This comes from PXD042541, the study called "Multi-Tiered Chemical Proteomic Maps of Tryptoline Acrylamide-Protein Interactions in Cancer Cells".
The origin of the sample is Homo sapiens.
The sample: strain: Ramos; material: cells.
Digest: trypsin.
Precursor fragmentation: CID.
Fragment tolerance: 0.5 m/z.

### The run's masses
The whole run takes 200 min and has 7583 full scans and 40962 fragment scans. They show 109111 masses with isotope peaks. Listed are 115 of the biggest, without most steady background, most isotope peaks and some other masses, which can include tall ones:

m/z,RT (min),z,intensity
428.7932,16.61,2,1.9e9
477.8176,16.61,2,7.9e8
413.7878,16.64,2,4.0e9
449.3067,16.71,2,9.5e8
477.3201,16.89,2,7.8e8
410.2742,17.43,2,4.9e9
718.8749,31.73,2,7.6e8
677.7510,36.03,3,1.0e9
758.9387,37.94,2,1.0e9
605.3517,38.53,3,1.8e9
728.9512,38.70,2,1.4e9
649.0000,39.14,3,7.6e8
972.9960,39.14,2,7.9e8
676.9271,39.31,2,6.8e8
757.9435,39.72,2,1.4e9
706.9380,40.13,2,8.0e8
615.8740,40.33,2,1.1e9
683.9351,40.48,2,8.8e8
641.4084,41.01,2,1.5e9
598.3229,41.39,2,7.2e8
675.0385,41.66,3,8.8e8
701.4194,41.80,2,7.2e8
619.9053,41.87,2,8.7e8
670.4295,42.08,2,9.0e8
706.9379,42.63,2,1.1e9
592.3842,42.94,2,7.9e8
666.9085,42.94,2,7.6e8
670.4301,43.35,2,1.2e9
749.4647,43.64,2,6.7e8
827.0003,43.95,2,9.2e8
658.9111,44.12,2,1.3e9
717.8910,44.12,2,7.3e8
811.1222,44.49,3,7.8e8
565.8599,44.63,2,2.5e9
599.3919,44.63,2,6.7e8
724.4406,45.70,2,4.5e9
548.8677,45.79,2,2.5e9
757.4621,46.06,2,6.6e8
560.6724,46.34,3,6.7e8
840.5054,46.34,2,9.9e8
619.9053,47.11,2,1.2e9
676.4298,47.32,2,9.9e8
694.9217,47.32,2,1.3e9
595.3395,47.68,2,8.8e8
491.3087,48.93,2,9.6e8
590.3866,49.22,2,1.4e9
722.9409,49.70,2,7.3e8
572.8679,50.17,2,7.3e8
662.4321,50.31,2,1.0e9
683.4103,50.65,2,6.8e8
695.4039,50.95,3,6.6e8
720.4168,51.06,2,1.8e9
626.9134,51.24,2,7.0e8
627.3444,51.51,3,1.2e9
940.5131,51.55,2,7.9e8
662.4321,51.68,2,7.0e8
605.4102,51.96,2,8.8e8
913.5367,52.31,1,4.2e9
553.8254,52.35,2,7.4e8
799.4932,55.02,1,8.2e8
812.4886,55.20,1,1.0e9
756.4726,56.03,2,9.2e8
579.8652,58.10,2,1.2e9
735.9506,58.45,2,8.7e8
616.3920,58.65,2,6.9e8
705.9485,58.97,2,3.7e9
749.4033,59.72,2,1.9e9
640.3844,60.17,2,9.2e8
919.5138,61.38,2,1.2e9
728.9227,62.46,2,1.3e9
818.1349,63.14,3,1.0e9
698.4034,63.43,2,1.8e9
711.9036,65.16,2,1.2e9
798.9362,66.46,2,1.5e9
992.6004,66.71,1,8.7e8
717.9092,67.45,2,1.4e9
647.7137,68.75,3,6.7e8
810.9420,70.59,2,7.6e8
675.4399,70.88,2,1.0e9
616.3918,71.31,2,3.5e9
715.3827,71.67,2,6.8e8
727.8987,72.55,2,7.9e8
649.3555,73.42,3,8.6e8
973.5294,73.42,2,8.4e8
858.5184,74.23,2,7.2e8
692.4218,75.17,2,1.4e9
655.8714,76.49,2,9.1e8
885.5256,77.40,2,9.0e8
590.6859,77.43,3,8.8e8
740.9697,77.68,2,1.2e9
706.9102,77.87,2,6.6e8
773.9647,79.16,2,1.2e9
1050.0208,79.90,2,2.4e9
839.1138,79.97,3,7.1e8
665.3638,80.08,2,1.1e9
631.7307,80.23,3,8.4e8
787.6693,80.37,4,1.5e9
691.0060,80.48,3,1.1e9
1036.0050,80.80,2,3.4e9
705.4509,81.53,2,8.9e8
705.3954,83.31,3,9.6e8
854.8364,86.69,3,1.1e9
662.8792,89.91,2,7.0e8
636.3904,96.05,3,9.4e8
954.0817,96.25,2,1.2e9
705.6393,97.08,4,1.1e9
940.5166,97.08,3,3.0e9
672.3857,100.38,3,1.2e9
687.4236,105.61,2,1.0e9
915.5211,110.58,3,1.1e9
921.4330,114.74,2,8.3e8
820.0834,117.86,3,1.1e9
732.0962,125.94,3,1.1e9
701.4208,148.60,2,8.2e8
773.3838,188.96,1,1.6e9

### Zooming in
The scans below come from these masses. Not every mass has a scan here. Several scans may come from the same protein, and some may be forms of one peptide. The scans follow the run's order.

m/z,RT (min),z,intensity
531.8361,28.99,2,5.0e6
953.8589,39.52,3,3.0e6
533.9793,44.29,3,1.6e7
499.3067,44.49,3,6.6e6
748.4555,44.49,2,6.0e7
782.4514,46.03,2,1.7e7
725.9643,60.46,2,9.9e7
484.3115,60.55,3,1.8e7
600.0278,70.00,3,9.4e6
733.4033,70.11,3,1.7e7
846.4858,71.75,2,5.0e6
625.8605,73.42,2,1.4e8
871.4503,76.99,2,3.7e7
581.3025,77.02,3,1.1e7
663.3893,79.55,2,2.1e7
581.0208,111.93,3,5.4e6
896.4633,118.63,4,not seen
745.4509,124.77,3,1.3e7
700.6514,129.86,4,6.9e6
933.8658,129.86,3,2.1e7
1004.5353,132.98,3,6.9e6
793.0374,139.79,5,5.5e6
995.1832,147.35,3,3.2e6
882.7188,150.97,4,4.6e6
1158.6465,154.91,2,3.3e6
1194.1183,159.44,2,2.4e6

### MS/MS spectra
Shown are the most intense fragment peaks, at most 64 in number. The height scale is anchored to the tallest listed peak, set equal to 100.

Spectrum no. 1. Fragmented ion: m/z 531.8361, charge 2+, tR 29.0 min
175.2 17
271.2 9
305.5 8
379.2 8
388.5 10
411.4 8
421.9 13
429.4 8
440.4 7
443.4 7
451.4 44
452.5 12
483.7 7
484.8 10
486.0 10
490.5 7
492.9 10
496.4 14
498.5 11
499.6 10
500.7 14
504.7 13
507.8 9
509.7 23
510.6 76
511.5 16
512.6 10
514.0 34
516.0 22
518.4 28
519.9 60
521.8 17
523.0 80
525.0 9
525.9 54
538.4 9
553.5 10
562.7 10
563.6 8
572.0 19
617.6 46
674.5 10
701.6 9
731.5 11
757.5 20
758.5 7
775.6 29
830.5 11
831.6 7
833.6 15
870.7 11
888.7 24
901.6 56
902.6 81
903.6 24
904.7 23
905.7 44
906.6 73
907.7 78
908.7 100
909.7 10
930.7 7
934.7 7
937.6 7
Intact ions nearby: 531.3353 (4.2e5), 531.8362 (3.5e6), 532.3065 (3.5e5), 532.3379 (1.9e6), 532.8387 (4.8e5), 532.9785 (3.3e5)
Fragment ions:
175.2	y1
271.2	y2-17
429.4	y4-17
490.5	a3
518.4	b3
523.0	p-18(2+)
617.6	b4
674.5	b5
701.6	y7
757.5	b6-18
775.6	b6
888.7	b7
Candidate: (tmtpro)-GGVVGTLR
Estimated confidence: likely

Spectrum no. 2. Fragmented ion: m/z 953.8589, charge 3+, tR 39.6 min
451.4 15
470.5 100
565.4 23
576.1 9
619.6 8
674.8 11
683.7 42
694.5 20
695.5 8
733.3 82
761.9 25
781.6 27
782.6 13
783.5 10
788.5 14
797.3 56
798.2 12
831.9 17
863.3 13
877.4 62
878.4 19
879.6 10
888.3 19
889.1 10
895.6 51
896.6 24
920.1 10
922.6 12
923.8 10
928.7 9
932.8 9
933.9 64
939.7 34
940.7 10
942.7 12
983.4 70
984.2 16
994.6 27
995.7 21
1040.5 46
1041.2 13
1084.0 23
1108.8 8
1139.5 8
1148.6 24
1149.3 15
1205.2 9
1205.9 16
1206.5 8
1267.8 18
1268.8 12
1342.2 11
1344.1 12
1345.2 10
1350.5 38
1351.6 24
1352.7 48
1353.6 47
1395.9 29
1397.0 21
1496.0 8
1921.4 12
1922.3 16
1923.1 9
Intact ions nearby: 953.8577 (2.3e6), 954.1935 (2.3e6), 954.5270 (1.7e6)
Fragment ions:
451.4	y1
470.5	b3(2+)
565.4	y2
576.1	b5(2+)
619.6	b6(2+)
683.7	b7(2+)
694.5	y3
695.5	y3 isotope
733.3	b8(2+)
761.9	b9(2+)
781.6	y4
782.6	y4 isotope
797.3	b10(2+)
877.4	b11(2+)
895.6	y5
896.6	y5 isotope
922.6	b3-17
933.9	b12(2+)
939.7	b3
940.7	b3 isotope
983.4	b13(2+)
994.6	y6
995.7	y6 isotope
1040.5	b14(2+)
1084.0	b15(2+)
1148.6	b16(2+)
1205.2	b17(2+)
1267.8	y8
1268.8	y8 isotope
1395.9	y10
1397.0	y10 isotope
Candidate: (tmtpro)-SK(tmtpro)DPNSQVGAC(cam)IVNSENK(tmtpro)
Estimated confidence: near certain

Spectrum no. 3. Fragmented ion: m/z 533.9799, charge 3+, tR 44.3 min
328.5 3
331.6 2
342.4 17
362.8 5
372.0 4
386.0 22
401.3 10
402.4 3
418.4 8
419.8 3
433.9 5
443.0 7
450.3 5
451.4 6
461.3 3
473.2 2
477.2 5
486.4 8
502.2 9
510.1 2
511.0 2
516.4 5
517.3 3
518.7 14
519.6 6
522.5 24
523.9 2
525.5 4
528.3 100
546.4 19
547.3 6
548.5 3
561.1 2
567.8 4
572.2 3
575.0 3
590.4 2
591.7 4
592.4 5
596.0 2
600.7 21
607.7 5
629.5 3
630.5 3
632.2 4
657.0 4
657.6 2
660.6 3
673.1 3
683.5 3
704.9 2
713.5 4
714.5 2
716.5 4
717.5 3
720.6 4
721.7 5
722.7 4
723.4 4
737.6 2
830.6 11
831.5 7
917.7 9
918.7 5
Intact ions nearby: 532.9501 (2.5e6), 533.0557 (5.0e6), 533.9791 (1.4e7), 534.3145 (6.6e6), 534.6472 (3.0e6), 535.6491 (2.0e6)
Fragment ions:
342.4	b3(2+)
386.0	b4(2+)
401.3	y3
402.4	y3 isotope
418.4	b1
516.4	y4
546.4	b2
547.3	b2 isotope
600.7	b8(2+)
629.5	y5
683.5	b3
716.5	y6
830.6	y7
831.5	y7 isotope
917.7	y8
918.7	y8 isotope
Candidate: (tmtpro)-LQHSNSLDLLR
Estimated confidence: near certain

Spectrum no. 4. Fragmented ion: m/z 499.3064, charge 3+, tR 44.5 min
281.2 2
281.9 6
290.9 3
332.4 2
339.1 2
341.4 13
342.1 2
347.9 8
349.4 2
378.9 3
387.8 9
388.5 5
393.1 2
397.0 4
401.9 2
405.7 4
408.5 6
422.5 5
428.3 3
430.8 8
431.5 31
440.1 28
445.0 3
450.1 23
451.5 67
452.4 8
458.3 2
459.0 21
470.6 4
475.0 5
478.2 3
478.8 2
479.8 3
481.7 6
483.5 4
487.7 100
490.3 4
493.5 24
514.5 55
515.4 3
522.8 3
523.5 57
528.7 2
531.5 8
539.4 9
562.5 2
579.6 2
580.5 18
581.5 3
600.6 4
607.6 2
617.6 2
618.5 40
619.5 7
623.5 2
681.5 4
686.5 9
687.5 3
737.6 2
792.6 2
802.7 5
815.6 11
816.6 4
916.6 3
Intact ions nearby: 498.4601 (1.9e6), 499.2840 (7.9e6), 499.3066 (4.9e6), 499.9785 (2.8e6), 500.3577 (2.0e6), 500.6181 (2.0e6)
Fragment ions:
430.8	y5-18(2+)
440.1	y5(2+)
450.1	b6-18(2+)
451.5	y1
452.4	y1 isotope
459.0	b6(2+)
483.5	y6(2+)
493.5	p-18(3+)
514.5	b7-18(2+)
523.5	b7(2+)
531.5	b2
580.5	y2
581.5	y2 isotope
618.5	b3
619.5	b3 isotope
802.7	b5
916.6	b6
Candidate: (tmtpro)-LLSPSNEK(tmtpro)
Estimated confidence: near certain

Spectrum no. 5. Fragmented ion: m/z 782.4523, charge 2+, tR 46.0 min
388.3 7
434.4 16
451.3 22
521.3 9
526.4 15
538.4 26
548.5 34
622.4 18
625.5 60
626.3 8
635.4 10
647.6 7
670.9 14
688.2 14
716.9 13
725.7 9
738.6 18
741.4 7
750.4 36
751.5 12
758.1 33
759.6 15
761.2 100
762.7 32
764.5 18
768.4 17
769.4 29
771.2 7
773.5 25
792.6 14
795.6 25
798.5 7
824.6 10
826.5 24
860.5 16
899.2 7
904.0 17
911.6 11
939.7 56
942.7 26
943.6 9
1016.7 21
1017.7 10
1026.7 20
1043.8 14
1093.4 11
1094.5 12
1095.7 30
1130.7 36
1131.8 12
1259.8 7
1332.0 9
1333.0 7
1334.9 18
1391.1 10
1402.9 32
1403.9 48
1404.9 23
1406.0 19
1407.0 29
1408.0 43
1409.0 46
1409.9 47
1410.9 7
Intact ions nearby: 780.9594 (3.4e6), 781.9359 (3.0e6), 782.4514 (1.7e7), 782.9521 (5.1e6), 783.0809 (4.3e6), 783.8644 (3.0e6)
Fragment ions:
434.4	b1 or y1-17
451.3	y1
521.3	b2
538.4	y2
622.4	b3
625.5	y3
626.3	y3 isotope
738.6	y4
741.4	a4
769.4	b4
773.5	p-18(2+)
795.6	y5
798.5	a5
826.5	b5
911.6	a6
939.7	b6
942.7	y6
943.6	y6 isotope
1026.7	b7
1043.8	y7
1095.7	b8-18
1130.7	y8
1131.8	y8 isotope
Candidate: (tmtpro)-ESTFGISSK(tmtpro)
Estimated confidence: near certain

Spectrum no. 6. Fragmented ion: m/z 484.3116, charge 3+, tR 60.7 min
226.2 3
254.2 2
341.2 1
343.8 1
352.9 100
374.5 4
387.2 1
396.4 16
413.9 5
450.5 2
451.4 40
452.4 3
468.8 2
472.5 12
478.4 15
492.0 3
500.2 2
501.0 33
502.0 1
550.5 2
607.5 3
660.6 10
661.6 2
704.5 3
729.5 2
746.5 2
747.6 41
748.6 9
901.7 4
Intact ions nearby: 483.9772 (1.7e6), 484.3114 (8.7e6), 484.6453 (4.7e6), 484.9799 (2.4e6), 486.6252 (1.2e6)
Fragment ions:
226.2	y1(2+)
352.9	y4(2+)
374.5	b4(2+)
396.4	y5(2+)
413.9	b5-18(2+)
451.4	y1
452.4	y1 isotope
478.4	p-18(3+)
492.0	b7-18(2+)
501.0	b7(2+)
550.5	y2
607.5	y3
660.6	b3
661.6	b3 isotope
704.5	y4
747.6	b4
748.6	b4 isotope
901.7	b6
Candidate: (tmtpro)-ELLSPGVK(tmtpro)
Estimated confidence: near certain

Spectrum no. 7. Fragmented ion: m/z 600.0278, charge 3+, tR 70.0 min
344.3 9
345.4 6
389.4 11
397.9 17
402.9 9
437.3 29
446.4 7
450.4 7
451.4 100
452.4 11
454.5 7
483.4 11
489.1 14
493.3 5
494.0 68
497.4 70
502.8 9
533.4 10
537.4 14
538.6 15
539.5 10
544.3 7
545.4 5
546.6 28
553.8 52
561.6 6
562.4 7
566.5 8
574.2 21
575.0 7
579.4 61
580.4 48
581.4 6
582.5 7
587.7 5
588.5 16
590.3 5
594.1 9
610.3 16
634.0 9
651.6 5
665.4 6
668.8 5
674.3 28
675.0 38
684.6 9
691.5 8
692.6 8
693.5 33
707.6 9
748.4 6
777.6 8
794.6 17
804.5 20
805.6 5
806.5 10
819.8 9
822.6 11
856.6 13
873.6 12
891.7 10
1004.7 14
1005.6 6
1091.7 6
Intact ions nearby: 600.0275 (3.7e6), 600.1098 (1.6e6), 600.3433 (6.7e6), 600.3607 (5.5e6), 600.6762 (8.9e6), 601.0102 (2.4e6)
Fragment ions:
397.9	y4(2+)
402.9	b5(2+)
437.3	b6-18(2+)
446.4	b6(2+)
451.4	y1
452.4	y1 isotope
454.5	y5(2+)
494.0	b7-18(2+)
502.8	b7(2+)
537.4	b8-18(2+)
546.6	b8(2+)
562.4	y2-17
579.4	y2
594.1	p-18(3+)
665.4	b10-18(2+)
691.5	b4
707.6	y3
777.6	y4-17
794.6	y4
804.5	b5
805.6	b5 isotope
873.6	b6-18
891.7	b6
1004.7	b7
1005.6	b7 isotope
1091.7	b8
Candidate: (tmtpro)-N(deam)GTLISISQQK(tmtpro)
Estimated confidence: very likely

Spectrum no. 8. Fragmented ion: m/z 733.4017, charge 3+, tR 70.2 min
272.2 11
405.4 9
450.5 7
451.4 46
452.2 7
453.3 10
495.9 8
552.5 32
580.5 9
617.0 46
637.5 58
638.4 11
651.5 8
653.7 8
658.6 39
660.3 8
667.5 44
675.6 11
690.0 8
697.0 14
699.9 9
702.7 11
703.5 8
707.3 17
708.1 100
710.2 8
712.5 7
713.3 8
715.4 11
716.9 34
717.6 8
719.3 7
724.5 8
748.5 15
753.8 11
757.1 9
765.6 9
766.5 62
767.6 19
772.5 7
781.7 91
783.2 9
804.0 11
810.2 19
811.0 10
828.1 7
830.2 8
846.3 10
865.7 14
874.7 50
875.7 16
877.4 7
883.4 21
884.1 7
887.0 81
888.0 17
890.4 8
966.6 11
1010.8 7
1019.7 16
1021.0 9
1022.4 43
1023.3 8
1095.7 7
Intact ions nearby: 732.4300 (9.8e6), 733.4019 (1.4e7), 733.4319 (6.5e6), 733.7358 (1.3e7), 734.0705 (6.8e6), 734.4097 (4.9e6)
Fragment ions:
451.4	y1
495.9	b6(2+)
552.5	b7(2+)
580.5	y2
617.0	b8(2+)
637.5	y3
638.4	y3 isotope
658.6	b9-18(2+)
660.3	b3
667.5	b9(2+)
708.1	b10-18(2+)
713.3	y10(2+)
716.9	b10(2+)
748.5	y4-18
766.5	y4
767.6	y4 isotope
772.5	b11-18(2+)
781.7	b11(2+)
810.2	b12(2+)
865.7	y5
874.7	b13(2+)
966.6	y6
1095.7	y7
Candidate: (tmtpro)-FHAIGC(cam)LETVEGEK(tmtpro)
Estimated confidence: near certain

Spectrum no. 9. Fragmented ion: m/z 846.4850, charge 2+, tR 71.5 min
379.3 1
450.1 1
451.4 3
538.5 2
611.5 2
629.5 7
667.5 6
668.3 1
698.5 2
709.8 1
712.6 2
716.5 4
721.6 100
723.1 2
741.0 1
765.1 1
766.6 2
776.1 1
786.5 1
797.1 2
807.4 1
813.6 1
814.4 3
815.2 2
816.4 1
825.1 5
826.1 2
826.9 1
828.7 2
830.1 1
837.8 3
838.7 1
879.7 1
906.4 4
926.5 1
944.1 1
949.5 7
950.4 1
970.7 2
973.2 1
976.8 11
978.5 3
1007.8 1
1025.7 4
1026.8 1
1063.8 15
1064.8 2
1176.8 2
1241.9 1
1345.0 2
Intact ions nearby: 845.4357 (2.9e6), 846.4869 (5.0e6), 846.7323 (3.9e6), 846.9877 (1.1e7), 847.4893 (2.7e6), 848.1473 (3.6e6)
Fragment ions:
451.4	y1
629.5	b6
667.5	y3
668.3	y3 isotope
712.6	y11-18(2+)
716.5	b7
721.6	y11(2+)
837.8	p-18(2+)
976.8	y6
1025.7	b10
1026.8	b10 isotope
1063.8	y7
1064.8	y7 isotope
1176.8	y8
Candidate: YSPPAISPLVSEK(tmtpro)
Estimated confidence: near certain

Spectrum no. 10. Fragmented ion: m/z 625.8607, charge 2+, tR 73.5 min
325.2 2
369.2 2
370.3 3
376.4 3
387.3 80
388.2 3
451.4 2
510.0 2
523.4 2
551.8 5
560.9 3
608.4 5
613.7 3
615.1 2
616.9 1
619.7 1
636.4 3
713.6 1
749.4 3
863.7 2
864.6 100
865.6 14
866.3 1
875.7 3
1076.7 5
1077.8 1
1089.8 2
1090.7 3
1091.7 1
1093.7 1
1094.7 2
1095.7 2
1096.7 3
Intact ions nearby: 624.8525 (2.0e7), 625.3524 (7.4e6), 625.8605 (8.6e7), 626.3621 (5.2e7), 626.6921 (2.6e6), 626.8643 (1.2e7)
Fragment ions:
370.3	y3-17
376.4	b1
387.3	y3
388.2	y3 isotope
523.4	b2
608.4	a3
636.4	b3
864.6	b5
865.6	b5 isotope
875.7	y7
1076.7	b7
1077.8	b7 isotope
Candidate: (tmtpro)-AFLLDPDR
Estimated confidence: near certain

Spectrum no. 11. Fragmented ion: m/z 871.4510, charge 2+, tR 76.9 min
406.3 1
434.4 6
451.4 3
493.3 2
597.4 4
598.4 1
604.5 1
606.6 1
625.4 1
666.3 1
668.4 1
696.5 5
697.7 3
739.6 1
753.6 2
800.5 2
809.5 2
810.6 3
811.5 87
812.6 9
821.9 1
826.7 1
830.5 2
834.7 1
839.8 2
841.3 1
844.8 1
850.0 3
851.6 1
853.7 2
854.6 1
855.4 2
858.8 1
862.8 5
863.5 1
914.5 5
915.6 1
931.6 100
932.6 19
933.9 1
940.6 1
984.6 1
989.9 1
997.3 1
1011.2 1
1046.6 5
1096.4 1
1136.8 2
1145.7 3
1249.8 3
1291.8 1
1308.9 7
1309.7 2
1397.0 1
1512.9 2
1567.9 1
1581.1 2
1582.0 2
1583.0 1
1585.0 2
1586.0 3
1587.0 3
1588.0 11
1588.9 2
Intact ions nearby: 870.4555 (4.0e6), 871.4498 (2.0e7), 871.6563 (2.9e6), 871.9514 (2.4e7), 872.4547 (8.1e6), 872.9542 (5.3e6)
Fragment ions:
434.4	b1
597.4	b2
598.4	b2 isotope
696.5	b3
811.5	b4
812.6	b4 isotope
914.5	y8-17
915.6	y8-17 isotope
931.6	y8
932.6	y8 isotope
1046.6	y9
1145.7	y10
1249.8	b8
1308.9	y11
1309.7	y11 isotope
Candidate: (tmtpro)-EYVDPNNIFGNR
Estimated confidence: near certain

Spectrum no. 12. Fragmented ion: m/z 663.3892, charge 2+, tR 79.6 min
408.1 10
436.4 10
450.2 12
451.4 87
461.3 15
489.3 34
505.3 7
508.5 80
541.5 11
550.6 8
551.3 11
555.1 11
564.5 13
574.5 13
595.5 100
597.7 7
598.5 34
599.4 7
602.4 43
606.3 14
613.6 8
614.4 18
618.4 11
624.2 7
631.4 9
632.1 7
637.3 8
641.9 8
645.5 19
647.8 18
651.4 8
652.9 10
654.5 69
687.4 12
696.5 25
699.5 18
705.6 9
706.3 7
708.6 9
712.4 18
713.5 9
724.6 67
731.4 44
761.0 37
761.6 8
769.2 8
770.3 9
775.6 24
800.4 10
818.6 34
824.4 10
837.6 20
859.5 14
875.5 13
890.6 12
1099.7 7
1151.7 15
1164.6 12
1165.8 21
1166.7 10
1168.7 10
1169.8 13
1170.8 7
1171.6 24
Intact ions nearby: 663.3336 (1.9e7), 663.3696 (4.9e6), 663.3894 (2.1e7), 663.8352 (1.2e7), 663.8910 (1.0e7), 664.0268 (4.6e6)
Fragment ions:
451.4	y1
461.3	a4
489.3	b4
508.5	y2
550.6	y7(2+)
574.5	a5
595.5	y3
602.4	b5
654.5	p-18(2+)
706.3	y4-18
724.6	y4
731.4	b6
800.4	b7-18
818.6	b7
837.6	y5
875.5	b8
1099.7	y7
Candidate: LIDFLESGK(tmtpro)
Estimated confidence: near certain

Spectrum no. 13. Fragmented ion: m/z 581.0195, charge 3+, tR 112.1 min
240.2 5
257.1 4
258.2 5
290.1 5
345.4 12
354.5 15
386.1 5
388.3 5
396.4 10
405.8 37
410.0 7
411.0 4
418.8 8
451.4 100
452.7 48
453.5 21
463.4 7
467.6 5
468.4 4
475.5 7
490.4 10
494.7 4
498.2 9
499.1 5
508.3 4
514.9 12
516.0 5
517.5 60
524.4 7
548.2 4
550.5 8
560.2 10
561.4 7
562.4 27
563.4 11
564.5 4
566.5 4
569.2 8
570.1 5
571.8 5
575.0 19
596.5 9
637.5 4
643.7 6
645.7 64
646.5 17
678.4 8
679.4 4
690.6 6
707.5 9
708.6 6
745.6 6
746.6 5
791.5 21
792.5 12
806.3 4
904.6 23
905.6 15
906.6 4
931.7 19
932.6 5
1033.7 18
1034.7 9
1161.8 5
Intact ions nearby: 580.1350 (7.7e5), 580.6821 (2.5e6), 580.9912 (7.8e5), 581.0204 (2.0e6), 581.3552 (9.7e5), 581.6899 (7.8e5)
Fragment ions:
418.8	y4(2+)
451.4	y1
517.5	b7(2+)
562.4	y2-17
563.4	y2-17 isotope
569.2	y7(2+)
575.0	p-18(3+)
645.7	b9(2+)
1033.7	b7
1034.7	b7 isotope
Candidate: (tmtpro)-TVVSLTQEQK(tmtpro)
Estimated confidence: very likely
Runners-up: (tmtpro)-MLEILEQQK(tmtpro) selected as M+1 [long shot]
The evidence is split between these peptides.

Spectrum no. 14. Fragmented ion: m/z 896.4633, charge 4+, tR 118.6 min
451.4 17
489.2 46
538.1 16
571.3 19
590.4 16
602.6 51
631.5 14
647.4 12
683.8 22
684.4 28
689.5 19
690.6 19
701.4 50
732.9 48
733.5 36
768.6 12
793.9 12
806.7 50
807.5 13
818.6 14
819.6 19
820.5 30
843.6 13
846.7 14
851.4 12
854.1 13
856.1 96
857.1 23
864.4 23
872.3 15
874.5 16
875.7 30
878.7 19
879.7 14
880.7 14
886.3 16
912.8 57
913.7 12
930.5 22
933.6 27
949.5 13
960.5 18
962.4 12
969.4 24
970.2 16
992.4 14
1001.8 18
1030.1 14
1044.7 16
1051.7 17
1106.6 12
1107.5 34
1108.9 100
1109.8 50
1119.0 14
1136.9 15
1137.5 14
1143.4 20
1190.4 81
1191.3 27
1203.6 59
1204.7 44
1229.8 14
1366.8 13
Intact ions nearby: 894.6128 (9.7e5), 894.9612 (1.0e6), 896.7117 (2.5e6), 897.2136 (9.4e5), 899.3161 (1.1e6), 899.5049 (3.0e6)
Fragment ions:
590.4	b3
602.6	y10(2+)
683.8	y11(2+)
689.5	b4 or y5
732.9	b8(2+)
806.7	b9(2+)
818.6	b5 or y6
856.1	b10(2+)
912.8	b11(2+)
933.6	b6
969.4	b12(2+)
992.4	y8
1106.6	y9
1108.9	b14(2+)
1190.4	b15(2+)
1203.6	y10
1204.7	y10 isotope
1229.8	b16-18(2+)
Candidate: (tmtpro)-GLDVEDVK(tmtpro)FVINYDYPNSSEDYVHR selected as M+1
Estimated confidence: near certain

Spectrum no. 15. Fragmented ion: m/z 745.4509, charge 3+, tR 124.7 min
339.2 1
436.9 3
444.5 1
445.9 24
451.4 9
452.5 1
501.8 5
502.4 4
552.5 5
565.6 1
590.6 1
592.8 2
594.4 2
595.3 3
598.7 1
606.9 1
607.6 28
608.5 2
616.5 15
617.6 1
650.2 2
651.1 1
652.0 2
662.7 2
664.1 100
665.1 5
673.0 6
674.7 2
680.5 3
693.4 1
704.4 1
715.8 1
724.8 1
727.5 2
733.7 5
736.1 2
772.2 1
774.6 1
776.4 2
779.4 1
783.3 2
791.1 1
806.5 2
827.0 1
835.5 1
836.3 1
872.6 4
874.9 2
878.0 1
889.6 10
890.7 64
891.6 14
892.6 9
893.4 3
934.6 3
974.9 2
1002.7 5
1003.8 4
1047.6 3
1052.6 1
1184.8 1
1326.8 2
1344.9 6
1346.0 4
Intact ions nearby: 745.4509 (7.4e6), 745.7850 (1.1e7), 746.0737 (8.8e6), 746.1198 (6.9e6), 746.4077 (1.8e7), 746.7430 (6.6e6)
Fragment ions:
445.9	y5(2+)
451.4	y1
452.5	y1 isotope
552.5	y2
607.6	b9-18(2+)
616.5	b9(2+)
664.1	b10-18(2+)
673.0	b10(2+)
680.5	y3
889.6	b6
890.7	y5
891.6	y5 isotope
1002.7	b7
1344.9	b10
Candidate: (tmtpro)-ADVIADIQTIPIQTK(tmtpro)
Estimated confidence: near certain

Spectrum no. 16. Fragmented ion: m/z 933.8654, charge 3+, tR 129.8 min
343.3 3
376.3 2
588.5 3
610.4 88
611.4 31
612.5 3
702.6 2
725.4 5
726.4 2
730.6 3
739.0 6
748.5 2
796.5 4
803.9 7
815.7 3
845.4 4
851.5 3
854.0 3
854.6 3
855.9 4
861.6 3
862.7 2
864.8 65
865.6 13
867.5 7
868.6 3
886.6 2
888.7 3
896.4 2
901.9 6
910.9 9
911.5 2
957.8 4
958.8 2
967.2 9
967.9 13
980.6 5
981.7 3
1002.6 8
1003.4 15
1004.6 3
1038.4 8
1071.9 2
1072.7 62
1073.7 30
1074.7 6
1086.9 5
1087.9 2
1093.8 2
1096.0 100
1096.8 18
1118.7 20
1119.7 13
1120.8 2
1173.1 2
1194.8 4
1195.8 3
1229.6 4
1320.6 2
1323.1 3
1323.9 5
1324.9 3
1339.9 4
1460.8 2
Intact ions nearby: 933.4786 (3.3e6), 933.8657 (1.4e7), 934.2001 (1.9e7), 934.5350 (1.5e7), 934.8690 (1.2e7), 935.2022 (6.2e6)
Fragment ions:
343.3	y3
376.3	b1
588.5	b3
610.4	y6
611.4	y6 isotope
702.6	b4
725.4	y7
726.4	y7 isotope
739.0	b12(2+)
796.5	y8
815.7	b5
854.0	b14(2+)
864.8	y17(2+)
867.5	y9
886.6	b6
910.9	b15(2+)
967.2	b16(2+)
980.6	y10
981.7	y10 isotope
1002.6	b17(2+)
1072.7	b8
1073.7	b8 isotope
1093.8	y11
1096.0	b19(2+)
1194.8	y12
1195.8	y12 isotope
1323.9	y13
1324.9	y13 isotope
1339.9	b11
1460.8	y14
Candidate: (tmtpro)-ALVNLAADPGLHETLLAADPGLPAR
Estimated confidence: near certain

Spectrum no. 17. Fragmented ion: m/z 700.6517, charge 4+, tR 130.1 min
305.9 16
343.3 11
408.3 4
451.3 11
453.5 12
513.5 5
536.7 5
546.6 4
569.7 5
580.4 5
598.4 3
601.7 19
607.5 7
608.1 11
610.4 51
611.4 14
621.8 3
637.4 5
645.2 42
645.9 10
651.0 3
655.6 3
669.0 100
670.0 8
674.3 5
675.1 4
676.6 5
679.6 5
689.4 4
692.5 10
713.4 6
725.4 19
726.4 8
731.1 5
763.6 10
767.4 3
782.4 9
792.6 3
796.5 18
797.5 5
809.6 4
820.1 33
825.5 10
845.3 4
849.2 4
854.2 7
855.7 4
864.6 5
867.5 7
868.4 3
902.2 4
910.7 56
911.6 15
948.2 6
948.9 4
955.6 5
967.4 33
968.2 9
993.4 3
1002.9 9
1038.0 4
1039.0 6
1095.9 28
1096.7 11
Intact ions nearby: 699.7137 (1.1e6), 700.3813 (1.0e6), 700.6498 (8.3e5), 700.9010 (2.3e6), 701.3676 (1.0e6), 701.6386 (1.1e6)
The same neutral mass as scan 16, at another charge and at about the same time. Recurring here: scan 16's b17(2+), b19(2+), y3, y6, y7, y8, y9 and y17(2+).
Fragment ions:
305.9	y6(2+)
343.3	y3
513.5	y5
610.4	y6
611.4	y6 isotope
725.4	y7
726.4	y7 isotope
731.1	y14(2+)
796.5	y8
797.5	y8 isotope
854.2	b14(2+)
864.6	y17(2+)
867.5	y9
868.4	y9 isotope
910.7	b15(2+)
967.4	b16(2+)
1002.9	b17(2+)
1095.9	b19(2+)
Candidate: (tmtpro)-ALVNLAADPGLHETLLAADPGLPAR
Estimated confidence: very likely

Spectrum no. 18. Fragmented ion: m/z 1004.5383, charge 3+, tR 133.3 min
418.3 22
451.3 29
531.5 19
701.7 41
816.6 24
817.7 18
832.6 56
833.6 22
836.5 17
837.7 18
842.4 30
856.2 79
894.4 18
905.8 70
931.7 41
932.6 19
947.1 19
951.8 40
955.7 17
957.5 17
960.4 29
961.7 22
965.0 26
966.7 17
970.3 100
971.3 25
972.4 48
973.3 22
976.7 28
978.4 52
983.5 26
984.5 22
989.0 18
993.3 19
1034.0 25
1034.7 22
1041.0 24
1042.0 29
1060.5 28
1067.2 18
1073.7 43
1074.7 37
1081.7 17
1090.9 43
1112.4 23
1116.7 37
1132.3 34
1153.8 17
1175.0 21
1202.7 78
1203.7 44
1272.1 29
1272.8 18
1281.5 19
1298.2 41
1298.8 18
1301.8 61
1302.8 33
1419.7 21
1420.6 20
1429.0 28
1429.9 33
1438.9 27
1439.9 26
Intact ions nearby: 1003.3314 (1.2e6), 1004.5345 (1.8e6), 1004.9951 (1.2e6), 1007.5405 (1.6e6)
Fragment ions:
418.3	b1
531.5	b2
816.6	b4
832.6	y7
833.6	y7 isotope
856.2	b12(2+)
905.8	b13(2+)
931.7	b5
932.6	b5 isotope
970.3	b14(2+)
976.7	y18(2+)
1041.0	y19(2+)
1073.7	y10
1074.7	y10 isotope
1081.7	b17-18(2+)
1090.9	b17(2+)
1132.3	b18-18(2+)
1202.7	y11
1203.7	y11 isotope
1301.8	y12
1302.8	y12 isotope
1419.7	b23(2+)
1438.9	y13
1439.9	y13 isotope
Candidate: (tmtpro)-ILWVDENNLTAHVEAGITGQELER
Estimated confidence: near certain

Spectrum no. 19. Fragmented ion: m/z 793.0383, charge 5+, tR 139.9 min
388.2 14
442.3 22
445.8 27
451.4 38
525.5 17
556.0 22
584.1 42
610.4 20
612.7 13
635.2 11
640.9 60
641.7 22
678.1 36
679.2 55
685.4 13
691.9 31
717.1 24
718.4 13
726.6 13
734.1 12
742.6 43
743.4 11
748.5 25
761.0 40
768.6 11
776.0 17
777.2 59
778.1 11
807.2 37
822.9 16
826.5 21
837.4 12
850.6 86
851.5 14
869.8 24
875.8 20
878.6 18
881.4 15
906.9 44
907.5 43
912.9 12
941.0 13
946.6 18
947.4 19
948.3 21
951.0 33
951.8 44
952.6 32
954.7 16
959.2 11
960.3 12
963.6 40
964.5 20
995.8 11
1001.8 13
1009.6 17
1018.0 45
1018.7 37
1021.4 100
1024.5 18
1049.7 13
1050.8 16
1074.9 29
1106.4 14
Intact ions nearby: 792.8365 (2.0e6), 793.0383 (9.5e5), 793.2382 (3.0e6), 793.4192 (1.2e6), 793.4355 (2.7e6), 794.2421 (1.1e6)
Fragment ions:
388.2	b4(2+)
442.3	y2(2+)
445.8	b5(2+)
451.4	y1
556.0	y4(2+)
610.4	b8(2+)
678.1	y6(2+)
691.9	b9(2+)
742.6	y7(2+)
777.2	b11(2+)
807.2	y8(2+)
850.6	b12(2+)
875.8	y9(2+)
906.9	b13(2+)
951.0	b22(3+)
954.7	b14-18(2+)
963.6	b14(2+)
1021.4	b15(2+)
1024.5	y21(3+)
1049.7	b16(2+)
1074.9	y13(2+)
1106.4	b17(2+)
Candidate: (tmtpro)-GRQEDAEEYLGFILN(deam)GLHEEMLNLK(tmtpro)K(tmtpro) selected as M+1
Estimated confidence: very likely

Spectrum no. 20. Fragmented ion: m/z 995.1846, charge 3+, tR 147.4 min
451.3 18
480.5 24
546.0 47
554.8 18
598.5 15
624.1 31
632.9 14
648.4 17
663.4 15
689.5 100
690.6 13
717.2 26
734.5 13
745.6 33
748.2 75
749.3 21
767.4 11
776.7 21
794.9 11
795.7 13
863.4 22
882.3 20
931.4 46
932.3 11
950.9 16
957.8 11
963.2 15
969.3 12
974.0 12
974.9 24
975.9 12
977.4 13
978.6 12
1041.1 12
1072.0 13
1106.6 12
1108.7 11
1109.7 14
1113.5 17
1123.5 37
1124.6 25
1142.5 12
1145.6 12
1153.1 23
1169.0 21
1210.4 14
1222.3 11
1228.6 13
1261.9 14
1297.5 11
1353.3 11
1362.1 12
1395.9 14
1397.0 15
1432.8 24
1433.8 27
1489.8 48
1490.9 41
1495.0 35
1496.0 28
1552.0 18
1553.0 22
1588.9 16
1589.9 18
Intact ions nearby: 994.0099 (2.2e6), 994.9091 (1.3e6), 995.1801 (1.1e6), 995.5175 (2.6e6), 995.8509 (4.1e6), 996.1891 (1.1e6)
Fragment ions:
451.3	a2
648.4	y6
663.4	b4
717.2	y13(2+)
734.5	b5
745.6	y14(2+)
748.2	b13(2+)
776.7	b14(2+)
794.9	y15(2+)
863.4	y8
931.4	b17(2+)
977.4	y9-17
1108.7	b9
1123.5	y10
1124.6	y10 isotope
1169.0	b21(2+)
1261.9	b23(2+)
1297.5	b24(2+)
1362.1	b25(2+)
1395.9	b12
1432.8	y13
1433.8	y13 isotope
1489.8	y14
1490.9	y14 isotope
1495.0	b13
1496.0	b13 isotope
1552.0	b14
1588.9	y15
1589.9	y15 isotope
Candidate: (tmtpro)-SSLAASSSLSSIVGPLVEMNTGEAESR
Estimated confidence: very likely

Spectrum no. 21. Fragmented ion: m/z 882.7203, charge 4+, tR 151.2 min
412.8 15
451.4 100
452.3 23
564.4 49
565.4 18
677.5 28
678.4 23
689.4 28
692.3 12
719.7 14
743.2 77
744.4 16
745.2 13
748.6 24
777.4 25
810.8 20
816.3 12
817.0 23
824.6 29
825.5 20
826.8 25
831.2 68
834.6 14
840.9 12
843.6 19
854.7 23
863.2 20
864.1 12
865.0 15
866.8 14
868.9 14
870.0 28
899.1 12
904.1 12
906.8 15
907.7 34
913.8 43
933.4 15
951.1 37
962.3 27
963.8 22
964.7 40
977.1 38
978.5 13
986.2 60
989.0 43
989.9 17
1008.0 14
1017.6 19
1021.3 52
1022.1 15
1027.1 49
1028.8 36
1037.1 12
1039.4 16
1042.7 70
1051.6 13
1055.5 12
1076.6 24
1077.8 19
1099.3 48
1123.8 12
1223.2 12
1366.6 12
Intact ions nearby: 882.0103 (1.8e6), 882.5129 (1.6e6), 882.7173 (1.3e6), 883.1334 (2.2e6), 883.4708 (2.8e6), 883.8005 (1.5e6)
Fragment ions:
451.4	y1
452.3	y1 isotope
564.4	y2
565.4	y2 isotope
692.3	b9(2+)
777.4	b11(2+)
907.7	b13(2+)
951.1	b22(3+)
989.0	b23(3+)
1021.3	b15(2+)
1051.6	y6
1366.6	b9-17
Candidate: (tmtpro)-GR(cit)QEDAEEYLGFILNGLHEEMLNLK(tmtpro)
Estimated confidence: toss-up
Runners-up: (tmtpro)-GRQ(deam)EDAEEYLGFILNGLHEEMLNLK(tmtpro) [long shot]; (tmtpro)-GRQEDAEEYLGFILN(deam)GLHEEMLNLK(tmtpro) [long shot]
The fragments leave the site open.

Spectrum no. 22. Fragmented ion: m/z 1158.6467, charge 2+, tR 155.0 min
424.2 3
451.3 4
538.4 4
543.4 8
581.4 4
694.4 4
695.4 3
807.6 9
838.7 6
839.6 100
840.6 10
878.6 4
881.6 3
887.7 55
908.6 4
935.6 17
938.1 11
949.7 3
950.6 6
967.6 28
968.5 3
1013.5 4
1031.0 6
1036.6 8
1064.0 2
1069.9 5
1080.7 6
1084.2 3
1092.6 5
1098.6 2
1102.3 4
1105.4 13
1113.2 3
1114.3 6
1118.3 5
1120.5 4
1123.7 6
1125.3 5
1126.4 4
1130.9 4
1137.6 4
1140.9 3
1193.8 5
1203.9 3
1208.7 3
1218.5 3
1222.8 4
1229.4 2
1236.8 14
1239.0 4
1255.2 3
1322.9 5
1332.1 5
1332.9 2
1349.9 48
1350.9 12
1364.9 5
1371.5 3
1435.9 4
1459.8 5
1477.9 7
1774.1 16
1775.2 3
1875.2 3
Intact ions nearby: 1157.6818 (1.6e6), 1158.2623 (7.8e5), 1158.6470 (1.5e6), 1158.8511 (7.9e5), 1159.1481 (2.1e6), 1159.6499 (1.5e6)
Fragment ions:
451.3	y1
538.4	y2
543.4	b6
839.6	y5
840.6	y5 isotope
881.6	b10
887.7	y14(2+)
938.1	y15(2+)
949.7	y6-18
950.6	y6-17
967.6	y6
968.5	y6 isotope
1080.7	y7
1102.3	y19(2+)
1123.7	b12
1193.8	y8
1208.7	a13
1236.8	b13
1322.9	y9
1349.9	b14
1350.9	b14 isotope
1459.8	b15-18
1477.9	b15
1774.1	y14
1775.2	y14 isotope
1875.2	y15
Candidate: (ac)-AAASVTPPGSLELLQPGFSK(tmtpro)
Estimated confidence: near certain

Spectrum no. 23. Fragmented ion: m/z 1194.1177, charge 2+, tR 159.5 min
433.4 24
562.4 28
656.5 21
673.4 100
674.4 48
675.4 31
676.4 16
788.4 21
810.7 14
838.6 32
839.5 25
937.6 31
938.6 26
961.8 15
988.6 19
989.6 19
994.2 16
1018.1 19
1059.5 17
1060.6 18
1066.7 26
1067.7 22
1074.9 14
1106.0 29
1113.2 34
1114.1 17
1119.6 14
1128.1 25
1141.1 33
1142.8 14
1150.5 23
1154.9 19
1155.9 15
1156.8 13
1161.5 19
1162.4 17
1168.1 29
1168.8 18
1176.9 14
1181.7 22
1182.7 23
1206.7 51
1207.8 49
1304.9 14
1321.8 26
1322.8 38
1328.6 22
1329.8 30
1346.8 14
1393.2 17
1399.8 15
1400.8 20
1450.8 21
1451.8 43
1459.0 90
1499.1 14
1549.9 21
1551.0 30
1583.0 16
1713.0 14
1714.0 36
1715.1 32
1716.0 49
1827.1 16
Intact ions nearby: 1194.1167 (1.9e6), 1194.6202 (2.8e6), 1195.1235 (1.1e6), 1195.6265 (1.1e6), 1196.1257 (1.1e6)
Fragment ions:
433.4	b1
562.4	b2
656.5	y5-17
673.4	y5
674.4	y5 isotope
788.4	y6
838.6	b4
937.6	b5
988.6	y8
1059.5	y9
1066.7	b6
1067.7	b6 isotope
1181.7	b7
1206.7	y10
1207.8	y10 isotope
1321.8	y11
1328.6	b8
1399.8	b9
1450.8	y12
1549.9	y13
1713.0	y14
Candidate: (tmtpro)-QELYVEDFASIDWLAQR
Estimated confidence: near certain

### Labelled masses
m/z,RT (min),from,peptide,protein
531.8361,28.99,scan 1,(tmtpro)-GGVVGTLR (uncertain),"HGH1, if the peptide is right"
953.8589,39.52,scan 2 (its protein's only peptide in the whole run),(tmtpro)-SK(tmtpro)DPNSQVGAC(cam)IVNSENK(tmtpro),DCTD (rests on one peptide)
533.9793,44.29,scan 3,(tmtpro)-LQHSNSLDLLR,FASTKD1
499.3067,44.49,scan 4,(tmtpro)-LLSPSNEK(tmtpro),USP10
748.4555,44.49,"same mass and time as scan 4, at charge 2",(tmtpro)-LLSPSNEK(tmtpro),USP10
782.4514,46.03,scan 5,(tmtpro)-ESTFGISSK(tmtpro),PRR14L
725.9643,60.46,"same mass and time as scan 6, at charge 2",(tmtpro)-ELLSPGVK(tmtpro),USP10
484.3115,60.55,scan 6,(tmtpro)-ELLSPGVK(tmtpro),USP10
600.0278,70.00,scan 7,(tmtpro)-N(deam)GTLISISQQK(tmtpro),PRR14L
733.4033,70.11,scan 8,(tmtpro)-FHAIGC(cam)LETVEGEK(tmtpro),TRAF2
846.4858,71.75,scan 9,YSPPAISPLVSEK(tmtpro),USP10
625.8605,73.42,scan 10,(tmtpro)-AFLLDPDR,HGH1
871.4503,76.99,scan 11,(tmtpro)-EYVDPNNIFGNR,AGPS
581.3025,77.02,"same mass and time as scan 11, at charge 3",(tmtpro)-EYVDPNNIFGNR,AGPS
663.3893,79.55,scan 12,LIDFLESGK(tmtpro),DDX17
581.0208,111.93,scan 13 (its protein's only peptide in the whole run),(tmtpro)-TVVSLTQEQK(tmtpro),ABCB1 (rests on one peptide)
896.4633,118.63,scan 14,(tmtpro)-GLDVEDVK(tmtpro)FVINYDYPNSSEDYVHR selected as M+1,DDX17
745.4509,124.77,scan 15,(tmtpro)-ADVIADIQTIPIQTK(tmtpro),PRR14L
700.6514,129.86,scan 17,(tmtpro)-ALVNLAADPGLHETLLAADPGLPAR,HGH1
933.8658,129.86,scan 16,(tmtpro)-ALVNLAADPGLHETLLAADPGLPAR,HGH1
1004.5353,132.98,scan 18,(tmtpro)-ILWVDENNLTAHVEAGITGQELER,AGPS
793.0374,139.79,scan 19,(tmtpro)-GRQEDAEEYLGFILN(deam)GLHEEMLNLK(tmtpro)K(tmtpro) selected as M+1,USP10
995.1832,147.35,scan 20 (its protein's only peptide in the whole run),(tmtpro)-SSLAASSSLSSIVGPLVEMNTGEAESR,MKRN1 (rests on one peptide)
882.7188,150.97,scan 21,(tmtpro)-GR(cit)QEDAEEYLGFILNGLHEEMLNLK(tmtpro) (only a guess),"USP10, if the peptide is right"
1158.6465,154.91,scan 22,(ac)-AAASVTPPGSLELLQPGFSK(tmtpro),TRAF2
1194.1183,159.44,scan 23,(tmtpro)-QELYVEDFASIDWLAQR,LSS

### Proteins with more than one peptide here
- Scans 4, 6, 9 and 19: 4 peptides of Ubiquitin carboxyl-terminal hydrolase 10 (USP10, Q14694). These scans cover residues 364-376, 519-552 and 715-722 of its 798 residues. Scan 21 may belong here too.
- Scans 5, 7 and 15: 3 peptides of Protein PRR14L (PRR14L, Q5THK1). These scans cover residues 698-712, 1211-1219 and 2073-2083 of its 2151 residues.
- Scans 8 and 22: 2 peptides of TNF receptor-associated factor 2 (TRAF2, Q12933). These scans cover residues 2-21 and 218-231 of its 501 residues.
- Scans 10, 16 and 17: 2 peptides of Protein HGH1 homolog (HGH1, Q9BTY7). These scans cover residues 84-108 and 191-198 of its 390 residues. Scan 1 may belong here too.
- Scans 11 and 18: 2 peptides of Alkyldihydroxyacetonephosphate synthase, peroxisomal (AGPS, O00116). These scans cover residues 266-289 and 644-655 of its 658 residues.
- Scans 12 and 14: 2 peptides of Probable ATP-dependent RNA helicase DDX17 (DDX17, Q92841). These scans cover residues 305-313 and 481-505 of its 729 residues.